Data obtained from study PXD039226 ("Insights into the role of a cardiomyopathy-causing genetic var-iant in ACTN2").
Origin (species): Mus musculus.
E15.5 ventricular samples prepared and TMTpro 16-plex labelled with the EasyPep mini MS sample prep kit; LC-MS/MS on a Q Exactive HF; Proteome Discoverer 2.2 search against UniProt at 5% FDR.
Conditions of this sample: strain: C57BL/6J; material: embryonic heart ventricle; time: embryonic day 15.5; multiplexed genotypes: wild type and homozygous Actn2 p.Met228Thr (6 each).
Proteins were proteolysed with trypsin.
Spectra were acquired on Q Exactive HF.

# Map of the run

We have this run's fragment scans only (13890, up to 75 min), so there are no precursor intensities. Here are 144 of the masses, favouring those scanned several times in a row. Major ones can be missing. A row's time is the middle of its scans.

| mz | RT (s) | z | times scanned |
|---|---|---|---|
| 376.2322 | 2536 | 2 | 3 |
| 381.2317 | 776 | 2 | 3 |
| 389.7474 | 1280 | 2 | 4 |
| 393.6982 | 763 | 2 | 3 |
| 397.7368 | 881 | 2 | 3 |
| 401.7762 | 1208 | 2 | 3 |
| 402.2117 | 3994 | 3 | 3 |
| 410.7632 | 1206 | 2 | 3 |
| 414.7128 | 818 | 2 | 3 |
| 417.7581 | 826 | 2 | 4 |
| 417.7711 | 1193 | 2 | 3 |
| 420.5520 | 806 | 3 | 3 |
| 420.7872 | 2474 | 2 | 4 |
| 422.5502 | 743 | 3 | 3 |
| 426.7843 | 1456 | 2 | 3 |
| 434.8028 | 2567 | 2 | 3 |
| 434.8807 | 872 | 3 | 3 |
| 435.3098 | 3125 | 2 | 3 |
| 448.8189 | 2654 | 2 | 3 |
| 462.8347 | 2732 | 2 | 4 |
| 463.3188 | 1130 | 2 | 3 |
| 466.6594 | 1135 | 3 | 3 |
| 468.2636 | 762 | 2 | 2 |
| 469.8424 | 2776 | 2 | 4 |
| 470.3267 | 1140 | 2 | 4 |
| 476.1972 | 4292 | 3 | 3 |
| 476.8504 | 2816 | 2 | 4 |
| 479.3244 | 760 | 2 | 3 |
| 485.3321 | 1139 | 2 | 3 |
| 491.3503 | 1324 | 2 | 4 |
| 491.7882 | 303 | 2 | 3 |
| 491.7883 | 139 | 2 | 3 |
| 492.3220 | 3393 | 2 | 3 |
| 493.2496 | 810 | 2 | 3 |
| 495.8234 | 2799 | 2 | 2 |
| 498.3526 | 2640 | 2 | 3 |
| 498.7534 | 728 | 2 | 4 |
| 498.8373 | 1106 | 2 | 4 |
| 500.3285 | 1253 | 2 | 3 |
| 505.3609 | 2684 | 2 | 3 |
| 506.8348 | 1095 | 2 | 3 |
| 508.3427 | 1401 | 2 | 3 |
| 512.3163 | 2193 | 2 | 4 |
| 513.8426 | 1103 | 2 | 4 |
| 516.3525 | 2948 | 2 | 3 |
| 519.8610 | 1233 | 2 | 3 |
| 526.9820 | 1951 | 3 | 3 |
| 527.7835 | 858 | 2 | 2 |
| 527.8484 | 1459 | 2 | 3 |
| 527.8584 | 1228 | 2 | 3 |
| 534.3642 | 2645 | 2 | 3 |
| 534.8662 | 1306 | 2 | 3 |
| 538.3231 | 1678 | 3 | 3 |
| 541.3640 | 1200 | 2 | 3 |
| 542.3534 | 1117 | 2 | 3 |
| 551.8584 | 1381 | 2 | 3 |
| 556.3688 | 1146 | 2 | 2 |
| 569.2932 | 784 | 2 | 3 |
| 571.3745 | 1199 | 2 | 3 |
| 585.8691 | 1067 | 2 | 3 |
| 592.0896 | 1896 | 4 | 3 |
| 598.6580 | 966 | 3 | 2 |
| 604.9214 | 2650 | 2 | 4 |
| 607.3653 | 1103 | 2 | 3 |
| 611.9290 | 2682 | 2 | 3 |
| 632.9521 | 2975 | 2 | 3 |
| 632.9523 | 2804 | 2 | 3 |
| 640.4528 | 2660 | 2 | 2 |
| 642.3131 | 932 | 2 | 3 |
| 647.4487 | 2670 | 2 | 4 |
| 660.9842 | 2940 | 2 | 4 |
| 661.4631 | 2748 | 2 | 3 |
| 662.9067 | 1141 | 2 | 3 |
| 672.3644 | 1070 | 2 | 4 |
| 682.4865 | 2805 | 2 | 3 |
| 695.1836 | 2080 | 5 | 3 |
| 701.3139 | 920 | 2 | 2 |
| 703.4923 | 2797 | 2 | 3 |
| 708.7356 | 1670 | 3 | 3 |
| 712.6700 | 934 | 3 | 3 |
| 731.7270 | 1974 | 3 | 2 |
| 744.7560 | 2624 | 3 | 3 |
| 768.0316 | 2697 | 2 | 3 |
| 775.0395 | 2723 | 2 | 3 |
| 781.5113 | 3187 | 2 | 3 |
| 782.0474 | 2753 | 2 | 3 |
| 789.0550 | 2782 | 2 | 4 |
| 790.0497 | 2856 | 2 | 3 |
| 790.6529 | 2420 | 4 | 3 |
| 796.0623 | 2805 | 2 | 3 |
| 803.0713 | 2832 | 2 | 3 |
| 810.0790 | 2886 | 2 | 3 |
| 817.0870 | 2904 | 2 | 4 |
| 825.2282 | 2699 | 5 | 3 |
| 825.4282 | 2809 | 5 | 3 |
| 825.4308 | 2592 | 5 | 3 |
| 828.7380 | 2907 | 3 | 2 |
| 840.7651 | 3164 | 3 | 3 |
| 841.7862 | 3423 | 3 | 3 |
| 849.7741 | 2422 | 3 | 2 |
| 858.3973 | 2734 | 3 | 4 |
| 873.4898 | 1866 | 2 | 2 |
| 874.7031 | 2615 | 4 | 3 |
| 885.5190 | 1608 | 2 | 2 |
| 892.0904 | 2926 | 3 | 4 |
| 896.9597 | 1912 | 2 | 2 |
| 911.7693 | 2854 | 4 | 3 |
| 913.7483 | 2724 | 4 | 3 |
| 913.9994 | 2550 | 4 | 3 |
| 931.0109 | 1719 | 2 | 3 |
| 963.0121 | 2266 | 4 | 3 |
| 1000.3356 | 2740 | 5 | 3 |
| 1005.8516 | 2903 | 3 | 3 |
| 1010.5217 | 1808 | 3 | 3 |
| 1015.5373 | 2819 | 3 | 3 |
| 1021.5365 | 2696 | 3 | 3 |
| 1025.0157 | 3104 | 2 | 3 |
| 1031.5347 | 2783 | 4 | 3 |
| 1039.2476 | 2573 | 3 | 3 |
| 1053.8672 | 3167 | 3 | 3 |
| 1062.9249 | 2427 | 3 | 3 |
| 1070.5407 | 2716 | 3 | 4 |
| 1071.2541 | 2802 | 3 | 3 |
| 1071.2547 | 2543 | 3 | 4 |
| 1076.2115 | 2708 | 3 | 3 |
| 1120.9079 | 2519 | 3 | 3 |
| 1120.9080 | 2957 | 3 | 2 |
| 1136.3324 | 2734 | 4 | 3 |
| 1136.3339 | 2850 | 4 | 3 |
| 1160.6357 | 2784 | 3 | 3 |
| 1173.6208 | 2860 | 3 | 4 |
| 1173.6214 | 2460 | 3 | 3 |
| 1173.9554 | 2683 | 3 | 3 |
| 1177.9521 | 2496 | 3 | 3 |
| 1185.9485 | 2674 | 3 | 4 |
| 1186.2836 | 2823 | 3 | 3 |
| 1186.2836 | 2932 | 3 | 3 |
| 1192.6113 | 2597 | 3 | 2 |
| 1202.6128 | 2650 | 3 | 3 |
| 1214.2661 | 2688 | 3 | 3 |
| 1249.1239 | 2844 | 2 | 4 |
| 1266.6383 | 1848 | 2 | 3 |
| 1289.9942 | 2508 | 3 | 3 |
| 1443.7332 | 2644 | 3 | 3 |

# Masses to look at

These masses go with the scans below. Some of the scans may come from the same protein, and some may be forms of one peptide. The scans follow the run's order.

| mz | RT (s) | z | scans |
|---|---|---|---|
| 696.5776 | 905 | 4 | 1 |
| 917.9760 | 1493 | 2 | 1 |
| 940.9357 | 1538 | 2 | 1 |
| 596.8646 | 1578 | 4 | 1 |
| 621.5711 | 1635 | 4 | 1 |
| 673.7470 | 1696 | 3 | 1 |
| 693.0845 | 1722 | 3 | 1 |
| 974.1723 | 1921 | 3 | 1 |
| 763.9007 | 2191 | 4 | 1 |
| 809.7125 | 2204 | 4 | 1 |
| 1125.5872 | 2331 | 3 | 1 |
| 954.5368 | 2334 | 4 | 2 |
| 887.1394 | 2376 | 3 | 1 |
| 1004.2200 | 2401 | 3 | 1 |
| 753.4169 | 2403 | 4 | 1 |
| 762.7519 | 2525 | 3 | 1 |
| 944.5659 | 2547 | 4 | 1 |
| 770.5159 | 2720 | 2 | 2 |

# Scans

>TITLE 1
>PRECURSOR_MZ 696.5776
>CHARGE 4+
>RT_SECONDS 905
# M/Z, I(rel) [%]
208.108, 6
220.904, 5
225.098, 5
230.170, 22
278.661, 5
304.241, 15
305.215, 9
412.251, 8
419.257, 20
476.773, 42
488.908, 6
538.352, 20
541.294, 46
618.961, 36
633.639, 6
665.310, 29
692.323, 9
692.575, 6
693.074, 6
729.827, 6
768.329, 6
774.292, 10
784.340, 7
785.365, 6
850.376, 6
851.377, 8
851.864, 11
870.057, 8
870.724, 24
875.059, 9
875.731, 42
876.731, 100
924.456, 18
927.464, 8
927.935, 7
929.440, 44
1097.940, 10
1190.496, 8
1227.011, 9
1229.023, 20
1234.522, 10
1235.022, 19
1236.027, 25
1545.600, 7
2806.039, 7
Match: [+304.2071]-NHSGNDERDEEDEERESK[+304.2071]
Posterior probability: 99%
What each peak is: 538.352: y2+; 412.251: y4++; 476.773: y5++; 541.294: y6++; 785.365: y10++; 927.935: y12++; 618.961: y12+++; 419.257: b1+; 278.661: b2++; 929.440: b6+; 665.310: b9++; 729.827: b10++; 851.864: b12++; 692.323: precursor-NH3++++; 305.215: intact tag; 692.575: precursor-NH3++++ isotope

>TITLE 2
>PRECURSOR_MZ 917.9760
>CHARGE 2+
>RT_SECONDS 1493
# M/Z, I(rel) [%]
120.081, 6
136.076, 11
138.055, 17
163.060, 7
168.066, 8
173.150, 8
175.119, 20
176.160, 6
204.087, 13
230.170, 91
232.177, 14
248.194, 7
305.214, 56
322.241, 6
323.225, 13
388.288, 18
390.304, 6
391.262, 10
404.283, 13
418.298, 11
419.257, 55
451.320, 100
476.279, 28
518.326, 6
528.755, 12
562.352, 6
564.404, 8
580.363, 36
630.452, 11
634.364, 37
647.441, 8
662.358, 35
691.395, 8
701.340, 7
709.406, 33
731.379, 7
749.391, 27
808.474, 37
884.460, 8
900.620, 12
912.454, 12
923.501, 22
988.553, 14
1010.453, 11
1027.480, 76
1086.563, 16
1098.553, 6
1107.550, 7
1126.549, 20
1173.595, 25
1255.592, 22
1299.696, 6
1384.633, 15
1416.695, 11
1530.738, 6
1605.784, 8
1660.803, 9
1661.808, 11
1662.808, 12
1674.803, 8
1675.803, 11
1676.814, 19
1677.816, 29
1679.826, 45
Match: [+304.2071]-NGWSYDVEEK[+304.2071]
Posterior probability: 99%
What each peak is: 451.320: y1+; 580.363: y2+; 709.406: y3+; 808.474: y4+; 923.501: y5+; 1086.563: y6+; 1173.595: y7+; 1416.695: y9+; 419.257: b1+; 476.279: b2+; 662.358: b3+; 749.391: b4+; 912.454: b5+; 1027.480: b6+; 1126.549: b7+; 1255.592: b8+; 1384.633: b9+; 562.352: y2-H2O+; 691.395: y3-H2O+; 731.379: b4-H2O+; 1010.453: b6-NH3+; 391.262: a1+; 634.364: a3+; 884.460: a5+; 1098.553: a7+; 136.076: immonium Y; 305.214: intact tag

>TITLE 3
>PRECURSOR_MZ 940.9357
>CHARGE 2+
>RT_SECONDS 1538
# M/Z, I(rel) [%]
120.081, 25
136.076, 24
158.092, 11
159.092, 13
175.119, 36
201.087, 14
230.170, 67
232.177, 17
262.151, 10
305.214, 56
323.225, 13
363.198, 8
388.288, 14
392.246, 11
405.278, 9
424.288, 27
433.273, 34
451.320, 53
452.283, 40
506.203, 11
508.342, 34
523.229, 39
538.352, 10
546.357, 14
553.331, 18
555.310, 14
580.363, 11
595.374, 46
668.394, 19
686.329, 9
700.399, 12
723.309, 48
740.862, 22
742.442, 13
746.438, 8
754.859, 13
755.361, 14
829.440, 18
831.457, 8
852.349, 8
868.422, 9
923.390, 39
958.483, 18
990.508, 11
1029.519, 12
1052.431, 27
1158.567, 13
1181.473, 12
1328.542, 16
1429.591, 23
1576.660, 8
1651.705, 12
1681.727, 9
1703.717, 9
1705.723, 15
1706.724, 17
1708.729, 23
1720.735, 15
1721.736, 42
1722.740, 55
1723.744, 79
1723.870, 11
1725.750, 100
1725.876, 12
Match: [+304.2071]-FTFEEAEAEC[+57.0215]TSR
Posterior probability: 99%
What each peak is: 175.119: y1+; 262.151: y2+; 363.198: y3+; 523.229: y4+; 723.309: y6+; 852.349: y7+; 923.390: y8+; 1052.431: y9+; 1181.473: y10+; 1328.542: y11+; 1429.591: y12+; 452.283: b1+; 553.331: b2+; 700.399: b3+; 829.440: b4+; 958.483: b5+; 1029.519: b6+; 1158.567: b7+; 158.092: y1-NH3+; 506.203: y4-NH3+; 424.288: a1+; 120.081: immonium F; 305.214: intact tag

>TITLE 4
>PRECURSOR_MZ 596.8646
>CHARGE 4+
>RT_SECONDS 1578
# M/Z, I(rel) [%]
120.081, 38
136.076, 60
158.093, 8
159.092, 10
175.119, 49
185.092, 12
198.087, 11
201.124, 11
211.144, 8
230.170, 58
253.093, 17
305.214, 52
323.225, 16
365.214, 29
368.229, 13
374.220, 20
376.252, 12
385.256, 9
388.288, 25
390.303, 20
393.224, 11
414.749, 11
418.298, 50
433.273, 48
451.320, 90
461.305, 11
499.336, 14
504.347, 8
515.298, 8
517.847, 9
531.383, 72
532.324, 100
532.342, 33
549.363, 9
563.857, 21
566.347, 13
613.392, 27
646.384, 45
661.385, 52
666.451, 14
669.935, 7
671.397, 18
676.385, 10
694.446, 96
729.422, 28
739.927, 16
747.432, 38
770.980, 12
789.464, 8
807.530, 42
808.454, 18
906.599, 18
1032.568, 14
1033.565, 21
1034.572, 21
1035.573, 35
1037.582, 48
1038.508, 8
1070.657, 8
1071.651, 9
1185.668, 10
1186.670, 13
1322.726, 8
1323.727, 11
Match: [+304.2071]-IIYIVHDEVK[+304.2071]DK[+304.2071]
Posterior probability: 99%
What each peak is: 451.320: y1+; 566.347: y2+; 549.363: y4++; 671.397: y6++; 739.927: y7++; 789.464: y8++; 418.298: b1+; 531.383: b2+; 694.446: b3+; 807.530: b4+; 906.599: b5+; 390.303: a1+; 666.451: a3+; 136.076: immonium Y; 305.214: intact tag

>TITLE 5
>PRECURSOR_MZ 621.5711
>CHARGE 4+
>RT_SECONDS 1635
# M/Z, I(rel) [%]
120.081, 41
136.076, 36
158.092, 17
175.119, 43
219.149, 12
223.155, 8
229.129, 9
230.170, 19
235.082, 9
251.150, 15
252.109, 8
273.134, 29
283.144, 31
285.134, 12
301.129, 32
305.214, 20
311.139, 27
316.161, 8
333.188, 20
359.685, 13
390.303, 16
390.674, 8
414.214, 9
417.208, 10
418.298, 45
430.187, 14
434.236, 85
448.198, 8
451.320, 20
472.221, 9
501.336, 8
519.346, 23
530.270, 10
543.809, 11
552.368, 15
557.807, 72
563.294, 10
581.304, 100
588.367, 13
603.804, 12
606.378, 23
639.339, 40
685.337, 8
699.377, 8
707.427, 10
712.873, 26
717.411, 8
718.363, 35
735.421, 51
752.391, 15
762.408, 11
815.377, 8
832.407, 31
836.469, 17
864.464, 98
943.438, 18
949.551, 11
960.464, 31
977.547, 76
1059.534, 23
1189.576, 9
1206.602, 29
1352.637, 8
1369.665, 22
Match: [+304.2071]-ITSEELHYFVQNHFTSAR
Posterior probability: 99%
What each peak is: 175.119: y1+; 333.188: y3+; 434.236: y4+; 581.304: y5+; 718.363: y6+; 359.685: y6++; 832.407: y7+; 960.464: y8+; 1059.534: y9+; 530.270: y9++; 1206.602: y10+; 603.804: y10++; 1369.665: y11+; 685.337: y11++; 418.298: b1+; 519.346: b2+; 606.378: b3+; 735.421: b4+; 864.464: b5+; 977.547: b6+; 557.807: b7++; 639.339: b8++; 712.873: b9++; 762.408: b10++; 158.092: y1-NH3+; 229.129: y2-NH3+; 316.161: y3-NH3+; 417.208: y4-NH3+; 563.294: y5-H2O+; 815.377: y7-NH3+; 943.438: y8-NH3+; 472.221: y8-NH3++; 1189.576: y10-NH3+; 1352.637: y11-NH3+; 501.336: b2-H2O+; 588.367: b3-H2O+; 717.411: b4-H2O+; 390.303: a1+; 707.427: a4+; 836.469: a5+; 949.551: a6+; 223.155: internal-LH-CO; 251.150: internal-LH; 252.109: internal-NH; 273.134: internal-HY-CO; 283.144: internal-YF-CO; 285.134: internal-HF; 301.129: internal-HY; 311.139: internal-YF; 414.214: internal-LHY; 448.198: internal-HYF; 120.081: immonium F; 136.076: immonium Y; 305.214: intact tag

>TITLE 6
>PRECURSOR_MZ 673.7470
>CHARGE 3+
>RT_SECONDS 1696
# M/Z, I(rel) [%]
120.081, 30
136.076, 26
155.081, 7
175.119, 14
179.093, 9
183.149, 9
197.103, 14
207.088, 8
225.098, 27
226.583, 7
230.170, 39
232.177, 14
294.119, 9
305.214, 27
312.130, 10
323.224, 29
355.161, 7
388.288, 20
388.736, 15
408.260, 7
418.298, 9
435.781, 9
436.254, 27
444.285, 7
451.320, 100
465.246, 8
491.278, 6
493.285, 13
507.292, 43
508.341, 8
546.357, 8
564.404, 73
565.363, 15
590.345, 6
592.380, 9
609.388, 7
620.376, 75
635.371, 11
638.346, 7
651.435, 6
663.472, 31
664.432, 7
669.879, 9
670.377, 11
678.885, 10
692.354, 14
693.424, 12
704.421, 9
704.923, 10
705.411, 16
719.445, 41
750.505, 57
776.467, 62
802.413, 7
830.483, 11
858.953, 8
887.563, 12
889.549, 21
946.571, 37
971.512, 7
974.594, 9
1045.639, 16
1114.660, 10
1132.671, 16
Match: [+304.2071]-MALVGLGVSHSVLK[+304.2071]
Posterior probability: 99%
What each peak is: 451.320: y1+; 564.404: y2+; 663.472: y3+; 750.505: y4+; 887.563: y5+; 444.285: y5++; 974.594: y6+; 436.254: b1+; 507.292: b2+; 620.376: b3+; 719.445: b4+; 776.467: b5+; 889.549: b6+; 946.571: b7+; 1045.639: b8+; 1132.671: b9+; 635.371: b10++; 678.885: b11++; 1114.660: b9-H2O+; 669.879: b11-H2O++; 408.260: a1+; 592.380: a3+; 197.103: internal-SH-CO; 207.088: internal-SH-H2O; 225.098: internal-SH; 294.119: internal-SHS-H2O; 312.130: internal-SHS; 305.214: intact tag; 670.377: b11-H2O++ isotope

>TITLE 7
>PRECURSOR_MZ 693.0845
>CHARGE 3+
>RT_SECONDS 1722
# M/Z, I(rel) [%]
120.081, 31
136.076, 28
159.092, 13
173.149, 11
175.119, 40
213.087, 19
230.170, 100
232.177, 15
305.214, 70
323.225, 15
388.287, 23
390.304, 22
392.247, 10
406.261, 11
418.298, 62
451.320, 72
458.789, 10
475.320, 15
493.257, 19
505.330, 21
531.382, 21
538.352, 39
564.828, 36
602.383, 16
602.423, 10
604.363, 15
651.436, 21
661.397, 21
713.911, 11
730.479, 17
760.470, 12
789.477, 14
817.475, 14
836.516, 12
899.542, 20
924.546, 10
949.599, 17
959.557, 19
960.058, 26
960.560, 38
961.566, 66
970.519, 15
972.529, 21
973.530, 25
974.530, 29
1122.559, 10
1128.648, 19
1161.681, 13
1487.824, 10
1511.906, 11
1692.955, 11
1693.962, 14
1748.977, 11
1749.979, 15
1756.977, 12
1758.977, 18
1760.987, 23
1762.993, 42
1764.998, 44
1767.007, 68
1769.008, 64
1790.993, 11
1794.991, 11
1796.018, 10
Match: [+304.2071]-LGWVRPDLGQLSK[+304.2071]
Posterior probability: 99%
What each peak is: 451.320: y1+; 538.352: y2+; 651.436: y3+; 836.516: y5+; 949.599: y6+; 1161.681: y8+; 418.298: b1+; 475.320: b2+; 661.397: b3+; 760.470: b4+; 458.789: b5++; 1128.648: b7+; 564.828: b7++; 713.911: b10++; 899.542: b5-NH3+; 390.304: a1+; 159.092: immonium W; 305.214: intact tag

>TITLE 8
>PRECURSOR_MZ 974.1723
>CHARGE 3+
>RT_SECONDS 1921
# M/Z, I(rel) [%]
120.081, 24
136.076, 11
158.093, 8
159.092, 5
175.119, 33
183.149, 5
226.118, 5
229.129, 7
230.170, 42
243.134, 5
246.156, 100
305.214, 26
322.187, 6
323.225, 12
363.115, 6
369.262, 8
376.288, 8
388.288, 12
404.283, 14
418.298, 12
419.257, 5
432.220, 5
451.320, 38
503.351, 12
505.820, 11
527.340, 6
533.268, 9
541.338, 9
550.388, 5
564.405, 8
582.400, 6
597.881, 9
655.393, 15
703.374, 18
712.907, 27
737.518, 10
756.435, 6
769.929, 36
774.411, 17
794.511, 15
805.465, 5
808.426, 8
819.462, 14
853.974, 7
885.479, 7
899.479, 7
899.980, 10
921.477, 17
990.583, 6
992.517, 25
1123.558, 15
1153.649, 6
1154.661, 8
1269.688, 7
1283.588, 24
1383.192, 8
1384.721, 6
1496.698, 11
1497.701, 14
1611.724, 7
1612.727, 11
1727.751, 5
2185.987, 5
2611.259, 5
Match: [+304.2071]-K[+304.2071]IC[+57.0215]ALDDNVC[+57.0215]MAFAGLTADAR
Posterior probability: 99%
What each peak is: 175.119: y1+; 246.156: y2+; 432.220: y4+; 533.268: y5+; 703.374: y7+; 774.411: y8+; 921.477: y9+; 992.517: y10+; 1123.558: y11+; 1283.588: y12+; 1496.698: y14+; 1611.724: y15+; 737.518: b1+; 369.262: b1++; 505.820: b3++; 541.338: b4++; 597.881: b5++; 655.393: b6++; 712.907: b7++; 769.929: b8++; 819.462: b9++; 899.479: b10++; 158.093: y1-NH3+; 229.129: y2-NH3+; 363.115: internal-C[+57.0215]MA; 120.081: immonium F; 305.214: intact tag; 899.980: b10++ isotope; 1497.701: y14+ isotope; 1612.727: y15+ isotope

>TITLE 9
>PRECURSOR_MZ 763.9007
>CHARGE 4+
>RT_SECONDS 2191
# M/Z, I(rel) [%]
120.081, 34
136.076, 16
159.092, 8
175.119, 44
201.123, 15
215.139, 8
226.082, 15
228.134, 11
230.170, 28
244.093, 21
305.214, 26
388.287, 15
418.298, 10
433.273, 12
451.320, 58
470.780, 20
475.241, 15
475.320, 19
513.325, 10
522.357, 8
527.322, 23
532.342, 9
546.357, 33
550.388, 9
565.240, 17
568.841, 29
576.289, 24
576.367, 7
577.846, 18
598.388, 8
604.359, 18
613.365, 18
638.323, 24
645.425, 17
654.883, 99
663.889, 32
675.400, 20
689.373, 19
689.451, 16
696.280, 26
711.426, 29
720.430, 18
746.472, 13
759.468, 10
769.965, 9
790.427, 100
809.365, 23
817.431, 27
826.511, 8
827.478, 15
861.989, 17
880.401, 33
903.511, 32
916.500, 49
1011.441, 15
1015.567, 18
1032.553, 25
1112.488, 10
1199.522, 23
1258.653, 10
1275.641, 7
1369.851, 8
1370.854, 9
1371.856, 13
Match: [+304.2071]-LGTLHGGLTATLVDSISTMALMC[+57.0215]TER
Posterior probability: 99%
What each peak is: 175.119: y1+; 565.240: y4+; 696.280: y5+; 809.365: y6+; 880.401: y7+; 1011.441: y8+; 1112.488: y9+; 1199.522: y10+; 418.298: b1+; 475.320: b2+; 576.367: b3+; 689.451: b4+; 826.511: b5+; 470.780: b7++; 527.322: b8++; 577.846: b9++; 613.365: b10++; 663.889: b11++; 720.430: b12++; 769.965: b13++; 827.478: b14++; 568.841: b9-H2O++; 604.359: b10-H2O++; 654.883: b11-H2O++; 711.426: b12-H2O++; 861.989: b15-H2O++; 201.123: internal-SI; 215.139: internal-TL; 228.134: internal-GGL; 305.214: intact tag

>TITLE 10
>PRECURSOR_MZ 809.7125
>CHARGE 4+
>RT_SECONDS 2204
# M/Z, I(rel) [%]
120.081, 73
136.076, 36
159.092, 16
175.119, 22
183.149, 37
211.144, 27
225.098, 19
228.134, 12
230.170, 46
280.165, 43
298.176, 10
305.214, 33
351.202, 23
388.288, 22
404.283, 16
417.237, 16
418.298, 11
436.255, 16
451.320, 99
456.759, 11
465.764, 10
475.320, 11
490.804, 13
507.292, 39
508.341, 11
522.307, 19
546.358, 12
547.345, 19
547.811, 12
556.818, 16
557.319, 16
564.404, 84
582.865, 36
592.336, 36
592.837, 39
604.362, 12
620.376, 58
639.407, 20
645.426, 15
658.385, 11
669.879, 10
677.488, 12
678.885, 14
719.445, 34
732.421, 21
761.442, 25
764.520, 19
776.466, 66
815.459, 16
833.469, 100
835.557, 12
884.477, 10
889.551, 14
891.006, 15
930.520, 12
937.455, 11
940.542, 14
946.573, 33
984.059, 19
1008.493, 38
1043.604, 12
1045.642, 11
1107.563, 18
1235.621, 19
Against scan 6, this peptide measures about 1216.60 Da heavier. Recurring here: that scan's b2+, b3+, b4+, b5+, b6+, b7+, b8+ and b11++.
Match: [+304.2071]-MALVGLGVSHSVLK[+304.2071]QVAEQFLNMR
Posterior probability: 99%
What each peak is: 175.119: y1+; 937.455: y7+; 1008.493: y8+; 1107.563: y9+; 1235.621: y10+; 891.006: y12++; 940.542: y13++; 984.059: y14++; 436.255: b1+; 507.292: b2+; 620.376: b3+; 719.445: b4+; 776.466: b5+; 889.551: b6+; 946.573: b7+; 1045.642: b8+; 678.885: b11++; 669.879: b11-H2O++; 228.134: internal-GLG; 120.081: immonium F; 305.214: intact tag

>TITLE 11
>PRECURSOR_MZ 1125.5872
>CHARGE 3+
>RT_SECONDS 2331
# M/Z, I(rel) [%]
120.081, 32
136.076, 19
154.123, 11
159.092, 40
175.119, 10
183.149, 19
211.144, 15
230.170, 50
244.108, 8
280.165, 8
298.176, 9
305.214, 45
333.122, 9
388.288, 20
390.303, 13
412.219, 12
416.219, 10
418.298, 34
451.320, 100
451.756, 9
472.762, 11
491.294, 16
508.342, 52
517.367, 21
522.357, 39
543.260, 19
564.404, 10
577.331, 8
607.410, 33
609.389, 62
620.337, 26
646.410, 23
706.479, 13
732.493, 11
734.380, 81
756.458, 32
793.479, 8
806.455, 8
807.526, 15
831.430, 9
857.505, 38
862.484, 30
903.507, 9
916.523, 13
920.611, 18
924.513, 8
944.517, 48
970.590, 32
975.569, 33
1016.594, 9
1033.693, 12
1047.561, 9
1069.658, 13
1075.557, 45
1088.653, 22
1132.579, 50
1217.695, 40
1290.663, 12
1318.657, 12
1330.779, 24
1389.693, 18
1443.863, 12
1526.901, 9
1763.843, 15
Match: [+304.2071]-WENPLMGWASTADPLSNMVLTFSAK[+304.2071]
Posterior probability: 99%
What each peak is: 451.320: y1+; 522.357: y2+; 609.389: y3+; 756.458: y4+; 857.505: y5+; 970.590: y6+; 1069.658: y7+; 806.455: y12++; 491.294: b1+; 620.337: b2+; 734.380: b3+; 831.430: b4+; 944.517: b5+; 1075.557: b6+; 1132.579: b7+; 1318.657: b8+; 1389.693: b9+; 1763.843: b13+; 916.523: a5+; 1047.561: a6+; 1290.663: a8+; 183.149: internal-PL-CO; 211.144: internal-PL; 244.108: internal-GW; 280.165: internal-PLS-H2O; 298.176: internal-PLS; 333.122: internal-SNM; 412.219: internal-PLSN; 543.260: internal-PLSNM; 120.081: immonium F; 159.092: immonium W; 305.214: intact tag

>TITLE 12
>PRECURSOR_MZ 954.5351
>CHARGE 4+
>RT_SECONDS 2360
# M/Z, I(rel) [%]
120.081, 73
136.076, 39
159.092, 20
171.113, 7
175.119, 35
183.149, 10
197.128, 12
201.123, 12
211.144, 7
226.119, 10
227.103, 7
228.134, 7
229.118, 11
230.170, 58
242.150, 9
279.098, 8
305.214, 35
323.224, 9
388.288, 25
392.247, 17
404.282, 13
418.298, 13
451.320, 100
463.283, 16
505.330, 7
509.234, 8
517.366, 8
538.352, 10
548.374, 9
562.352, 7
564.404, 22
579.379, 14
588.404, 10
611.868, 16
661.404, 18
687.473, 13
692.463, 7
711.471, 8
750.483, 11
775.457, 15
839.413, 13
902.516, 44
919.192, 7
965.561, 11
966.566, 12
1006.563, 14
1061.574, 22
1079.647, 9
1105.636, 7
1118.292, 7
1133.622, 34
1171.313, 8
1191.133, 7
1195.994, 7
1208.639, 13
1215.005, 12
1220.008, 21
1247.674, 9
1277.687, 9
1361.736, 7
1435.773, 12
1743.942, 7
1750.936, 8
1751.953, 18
Match: [+304.2071]-SAPTK[+304.2071]EVLDSFLDLVRNIFPSNLVSAAFR
Posterior probability: 90%
What each peak is: 175.119: y1+; 1061.574: y10+; 1208.639: y11+; 1435.773: y13+; 902.516: y16++; 1133.622: y20++; 1191.133: y21++; 1247.674: y22++; 1361.736: y24++; 1118.292: y27+++; 392.247: b1+; 463.283: b2+; 611.868: b6++; 661.404: b7++; 775.457: b9++; 1006.563: b13++; 120.081: immonium F; 305.214: intact tag

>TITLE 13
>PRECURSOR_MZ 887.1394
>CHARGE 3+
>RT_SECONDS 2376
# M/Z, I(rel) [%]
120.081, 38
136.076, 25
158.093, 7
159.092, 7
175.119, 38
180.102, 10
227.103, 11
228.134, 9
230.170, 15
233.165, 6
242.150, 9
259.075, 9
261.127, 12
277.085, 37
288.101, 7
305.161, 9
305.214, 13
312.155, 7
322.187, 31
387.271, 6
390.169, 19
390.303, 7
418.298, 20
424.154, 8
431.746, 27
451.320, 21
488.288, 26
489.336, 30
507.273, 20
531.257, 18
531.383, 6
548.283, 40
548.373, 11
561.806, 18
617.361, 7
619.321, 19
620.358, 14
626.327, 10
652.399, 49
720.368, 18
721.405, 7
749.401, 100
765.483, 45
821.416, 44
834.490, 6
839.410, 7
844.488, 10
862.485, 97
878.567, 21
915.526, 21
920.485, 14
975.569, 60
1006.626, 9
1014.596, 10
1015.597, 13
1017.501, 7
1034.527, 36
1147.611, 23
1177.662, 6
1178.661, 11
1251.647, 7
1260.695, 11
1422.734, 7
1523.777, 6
Match: [+304.2071]-SDIEILM[+15.9949]EFLLNVTTAPEFR picked at isotope +1
Posterior probability: 99%
What each peak is: 175.119: y1+; 322.187: y2+; 548.283: y4+; 619.321: y5+; 720.368: y6+; 821.416: y7+; 920.485: y8+; 1034.527: y9+; 1147.611: y10+; 1260.695: y11+; 507.273: b2+; 620.358: b3+; 749.401: b4+; 862.485: b5+; 975.569: b6+; 1251.647: b8+; 158.093: y1-NH3+; 305.161: y2-NH3+; 531.257: y4-NH3+; 1017.501: y9-NH3+; 721.405: a4+; 834.490: a5+; 227.103: internal-PE; 228.134: internal-LN; 259.075: internal-M[+15.9949]E-H2O; 261.127: internal-LM[+15.9949]; 277.085: internal-M[+15.9949]E; 390.169: internal-LM[+15.9949]E; 424.154: internal-M[+15.9949]EF; 488.288: internal-FLLN; 120.081: immonium F; 305.214: intact tag

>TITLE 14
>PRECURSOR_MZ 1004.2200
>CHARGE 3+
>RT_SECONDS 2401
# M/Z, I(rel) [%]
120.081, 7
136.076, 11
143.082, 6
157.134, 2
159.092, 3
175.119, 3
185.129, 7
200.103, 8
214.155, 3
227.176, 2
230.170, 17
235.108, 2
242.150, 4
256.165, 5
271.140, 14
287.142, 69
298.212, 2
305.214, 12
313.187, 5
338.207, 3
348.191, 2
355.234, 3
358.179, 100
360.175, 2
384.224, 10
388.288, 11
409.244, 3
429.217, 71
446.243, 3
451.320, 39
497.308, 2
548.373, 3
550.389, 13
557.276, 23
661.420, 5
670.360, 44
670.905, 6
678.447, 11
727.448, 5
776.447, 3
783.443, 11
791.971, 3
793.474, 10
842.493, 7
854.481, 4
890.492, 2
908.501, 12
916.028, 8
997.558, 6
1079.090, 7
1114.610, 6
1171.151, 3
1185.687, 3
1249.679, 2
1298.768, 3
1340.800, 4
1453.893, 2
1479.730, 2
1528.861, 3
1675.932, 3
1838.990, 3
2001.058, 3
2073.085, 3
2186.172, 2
Match: [+42.0106]-MIAAQLLAYYFTELK[+304.2071]DDQVK[+304.2071]
Posterior probability: 99%
What each peak is: 451.320: y1+; 550.389: y2+; 678.447: y3+; 793.474: y4+; 908.501: y5+; 1340.800: y6+; 670.905: y6++; 1453.893: y7+; 727.448: y7++; 791.971: y8++; 842.493: y9++; 916.028: y10++; 997.558: y11++; 1079.090: y12++; 1114.610: y13++; 1171.151: y14++; 287.142: b2+; 358.179: b3+; 429.217: b4+; 557.276: b5+; 670.360: b6+; 783.443: b7+; 854.481: b8+; 661.420: y3-NH3+; 776.447: y4-NH3+; 890.492: y5-H2O+; 446.243: y5-NH3++; 143.082: internal-AA; 157.134: internal-IA-CO; 185.129: internal-IA; 200.103: internal-AQ; 214.155: internal-QL-CO; 227.176: internal-LL; 235.108: internal-AY; 242.150: internal-QL; 256.165: internal-IAA; 271.140: internal-AAQ; 298.212: internal-LLA; 313.187: internal-AQL; 348.191: internal-LAY; 355.234: internal-QLL; 384.224: internal-IAAQ; 120.081: immonium F; 136.076: immonium Y; 305.214: intact tag

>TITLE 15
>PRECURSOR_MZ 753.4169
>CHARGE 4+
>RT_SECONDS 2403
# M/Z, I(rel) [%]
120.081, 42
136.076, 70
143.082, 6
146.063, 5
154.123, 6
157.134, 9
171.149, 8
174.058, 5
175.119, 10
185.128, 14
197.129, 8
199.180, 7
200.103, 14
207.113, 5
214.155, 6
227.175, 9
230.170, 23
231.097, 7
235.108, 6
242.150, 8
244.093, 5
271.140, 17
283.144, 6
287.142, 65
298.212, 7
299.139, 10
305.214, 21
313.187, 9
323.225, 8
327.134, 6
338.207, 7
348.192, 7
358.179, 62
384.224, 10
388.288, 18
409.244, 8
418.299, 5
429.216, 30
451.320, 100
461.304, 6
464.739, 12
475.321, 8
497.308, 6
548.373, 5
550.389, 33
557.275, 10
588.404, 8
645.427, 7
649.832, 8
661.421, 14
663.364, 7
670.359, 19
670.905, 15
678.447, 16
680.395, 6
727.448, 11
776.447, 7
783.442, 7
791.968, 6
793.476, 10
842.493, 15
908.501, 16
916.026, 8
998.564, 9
The same neutral mass as scan 14, in a different charge state and at about the same time. Shared peaks include that scan's y3+, y4+, y5+, y6++, y7++, y8++, y9++ and y10++.
Match: [+42.0106]-MIAAQLLAYYFTELK[+304.2071]DDQVK[+304.2071]
Posterior probability: 99%
What each peak is: 451.320: y1+; 550.389: y2+; 678.447: y3+; 793.476: y4+; 908.501: y5+; 670.905: y6++; 727.448: y7++; 791.968: y8++; 842.493: y9++; 916.026: y10++; 174.058: b1+; 287.142: b2+; 358.179: b3+; 429.216: b4+; 557.275: b5+; 670.359: b6+; 783.442: b7+; 661.421: y3-NH3+; 776.447: y4-NH3+; 146.063: a1+; 143.082: internal-AA; 157.134: internal-IA-CO; 185.128: internal-IA; 199.180: internal-LL-CO; 200.103: internal-AQ; 207.113: internal-AY-CO; 214.155: internal-QL-CO; 227.175: internal-LL; 231.097: internal-TE; 235.108: internal-AY; 242.150: internal-QL; 244.093: internal-DQ; 271.140: internal-AAQ; 298.212: internal-LLA; 299.139: internal-YY-CO; 313.187: internal-AQL; 327.134: internal-YY; 348.192: internal-LAY; 384.224: internal-IAAQ; 663.364: internal-K[+304.2071]DD; 120.081: immonium F; 136.076: immonium Y; 305.214: intact tag

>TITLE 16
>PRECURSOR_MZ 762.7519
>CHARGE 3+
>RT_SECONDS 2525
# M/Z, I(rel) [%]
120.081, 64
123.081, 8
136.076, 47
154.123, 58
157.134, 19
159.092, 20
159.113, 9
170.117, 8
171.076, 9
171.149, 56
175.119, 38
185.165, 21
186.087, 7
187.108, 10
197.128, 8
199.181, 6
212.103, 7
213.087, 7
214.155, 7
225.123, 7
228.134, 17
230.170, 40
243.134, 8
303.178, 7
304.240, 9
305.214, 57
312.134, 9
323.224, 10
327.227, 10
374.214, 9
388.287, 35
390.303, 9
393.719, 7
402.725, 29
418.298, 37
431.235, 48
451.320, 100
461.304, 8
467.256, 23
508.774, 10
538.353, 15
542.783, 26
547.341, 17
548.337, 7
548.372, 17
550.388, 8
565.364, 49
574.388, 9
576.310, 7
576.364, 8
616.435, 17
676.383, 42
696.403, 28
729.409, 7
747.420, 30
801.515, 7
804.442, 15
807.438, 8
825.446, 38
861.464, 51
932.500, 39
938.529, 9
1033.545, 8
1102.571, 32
Match: [+304.2071]-LEEAGGATSVQIEMNK[+304.2071] picked at isotope +1
Posterior probability: 90%
What each peak is: 451.320: y1+; 565.364: y2+; 696.403: y3+; 825.446: y4+; 938.529: y5+; 418.298: b1+; 547.341: b2+; 676.383: b3+; 747.420: b4+; 804.442: b5+; 861.464: b6+; 932.500: b7+; 1033.545: b8+; 548.337: y2-NH3+; 807.438: y4-H2O+; 729.409: b4-H2O+; 1102.571: b9-H2O+; 390.303: a1+; 186.087: internal-AGG; 305.214: intact tag

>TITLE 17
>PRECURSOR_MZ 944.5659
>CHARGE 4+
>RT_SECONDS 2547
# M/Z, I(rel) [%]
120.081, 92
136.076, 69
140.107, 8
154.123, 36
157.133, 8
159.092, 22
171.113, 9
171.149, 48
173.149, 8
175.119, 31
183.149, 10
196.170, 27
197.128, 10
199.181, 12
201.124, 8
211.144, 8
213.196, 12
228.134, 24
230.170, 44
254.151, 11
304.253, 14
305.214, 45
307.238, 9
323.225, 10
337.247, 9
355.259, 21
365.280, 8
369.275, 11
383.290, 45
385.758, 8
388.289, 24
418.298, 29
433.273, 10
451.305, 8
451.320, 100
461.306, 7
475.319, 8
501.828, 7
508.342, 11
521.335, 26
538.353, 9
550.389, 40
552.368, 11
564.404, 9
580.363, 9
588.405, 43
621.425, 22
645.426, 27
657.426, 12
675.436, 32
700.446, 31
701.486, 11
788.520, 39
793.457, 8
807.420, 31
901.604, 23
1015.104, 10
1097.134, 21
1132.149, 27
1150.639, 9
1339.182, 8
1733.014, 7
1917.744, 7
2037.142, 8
Match: [+304.2071]-LAVSILTGINLLAYVSDLVYSTRLVFVK[+304.2071]V
Posterior probability: 90%
What each peak is: 550.389: y2+; 1015.104: y15++; 1132.149: y17++; 418.298: b1+; 588.405: b3+; 675.436: b4+; 788.520: b5+; 901.604: b6+; 657.426: b4-H2O+; 120.081: immonium F; 136.076: immonium Y; 305.214: intact tag

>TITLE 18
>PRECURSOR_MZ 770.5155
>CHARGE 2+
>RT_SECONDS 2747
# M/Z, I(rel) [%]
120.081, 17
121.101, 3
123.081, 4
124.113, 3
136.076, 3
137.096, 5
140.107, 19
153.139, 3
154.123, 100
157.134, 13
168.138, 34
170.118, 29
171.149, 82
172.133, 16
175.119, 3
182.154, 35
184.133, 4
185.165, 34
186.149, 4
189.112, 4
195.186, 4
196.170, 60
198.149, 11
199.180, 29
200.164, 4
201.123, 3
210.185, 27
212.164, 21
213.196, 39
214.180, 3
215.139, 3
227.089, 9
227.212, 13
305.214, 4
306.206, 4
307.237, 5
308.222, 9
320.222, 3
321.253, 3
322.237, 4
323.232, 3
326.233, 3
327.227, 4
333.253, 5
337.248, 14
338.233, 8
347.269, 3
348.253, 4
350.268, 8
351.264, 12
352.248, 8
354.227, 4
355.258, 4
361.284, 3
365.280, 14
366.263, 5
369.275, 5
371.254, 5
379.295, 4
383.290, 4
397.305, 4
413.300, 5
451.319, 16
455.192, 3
Match: unidentified

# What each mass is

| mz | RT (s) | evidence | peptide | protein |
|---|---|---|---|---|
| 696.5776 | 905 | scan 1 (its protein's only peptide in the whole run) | [+304.2071]-NHSGNDERDEEDEERESK[+304.2071] | Phf6 (rests on one peptide) |
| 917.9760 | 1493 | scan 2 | [+304.2071]-NGWSYDVEEK[+304.2071] | Ndufs4 |
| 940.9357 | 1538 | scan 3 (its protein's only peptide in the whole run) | [+304.2071]-FTFEEAEAEC[+57.0215]TSR | Vcan (rests on one peptide) |
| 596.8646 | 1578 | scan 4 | [+304.2071]-IIYIVHDEVK[+304.2071]DK[+304.2071] | Psma3 |
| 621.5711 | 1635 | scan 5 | [+304.2071]-ITSEELHYFVQNHFTSAR | Uqcrc2 |
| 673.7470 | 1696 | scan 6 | [+304.2071]-MALVGLGVSHSVLK[+304.2071] | Uqcrc2 |
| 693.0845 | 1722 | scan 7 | [+304.2071]-LGWVRPDLGQLSK[+304.2071] | Ndufa8 |
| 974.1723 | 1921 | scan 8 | [+304.2071]-K[+304.2071]IC[+57.0215]ALDDNVC[+57.0215]MAFAGLTADAR | Psma7 |
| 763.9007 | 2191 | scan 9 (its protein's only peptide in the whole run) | [+304.2071]-LGTLHGGLTATLVDSISTMALMC[+57.0215]TER | Acot13 (rests on one peptide) |
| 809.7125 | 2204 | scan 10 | [+304.2071]-MALVGLGVSHSVLK[+304.2071]QVAEQFLNMR | Uqcrc2 |
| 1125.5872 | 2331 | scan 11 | [+304.2071]-WENPLMGWASTADPLSNMVLTFSAK[+304.2071] | Ndufs4 |
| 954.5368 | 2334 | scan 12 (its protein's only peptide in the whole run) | [+304.2071]-SAPTK[+304.2071]EVLDSFLDLVRNIFPSNLVSAAFR | Slc1a5 (rests on one peptide) |
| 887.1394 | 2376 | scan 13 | [+304.2071]-SDIEILM[+15.9949]EFLLNVTTAPEFR picked at isotope +1 | Uqcrc2 |
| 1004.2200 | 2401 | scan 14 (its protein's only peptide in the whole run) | [+42.0106]-MIAAQLLAYYFTELK[+304.2071]DDQVK[+304.2071] | Hk1 (or a close relative) (rests on one peptide) |
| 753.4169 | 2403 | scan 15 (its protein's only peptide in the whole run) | [+42.0106]-MIAAQLLAYYFTELK[+304.2071]DDQVK[+304.2071] | Hk1 (or a close relative) (rests on one peptide) |
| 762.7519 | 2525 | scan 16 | [+304.2071]-LEEAGGATSVQIEMNK[+304.2071] picked at isotope +1 | Myh7 (or a close relative) |
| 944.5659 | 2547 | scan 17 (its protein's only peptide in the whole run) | [+304.2071]-LAVSILTGINLLAYVSDLVYSTRLVFVK[+304.2071]V | Myadm (rests on one peptide) |
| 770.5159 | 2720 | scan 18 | unlabelled | - |

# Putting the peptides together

- Scans 2 and 11: 2 peptides of NADH dehydrogenase [ubiquinone] iron-sulfur protein 4, mitochondrial (Ndufs4, Q9CXZ1). These scans cover residues 107-131 and 141-150 of its 175 residues.
- Scans 5, 6, 10 and 13: 4 peptides of Cytochrome b-c1 complex subunit 2, mitochondrial (Uqcrc2, Q9DB77). These scans cover residues 128-147 and 200-241 of its 453 residues.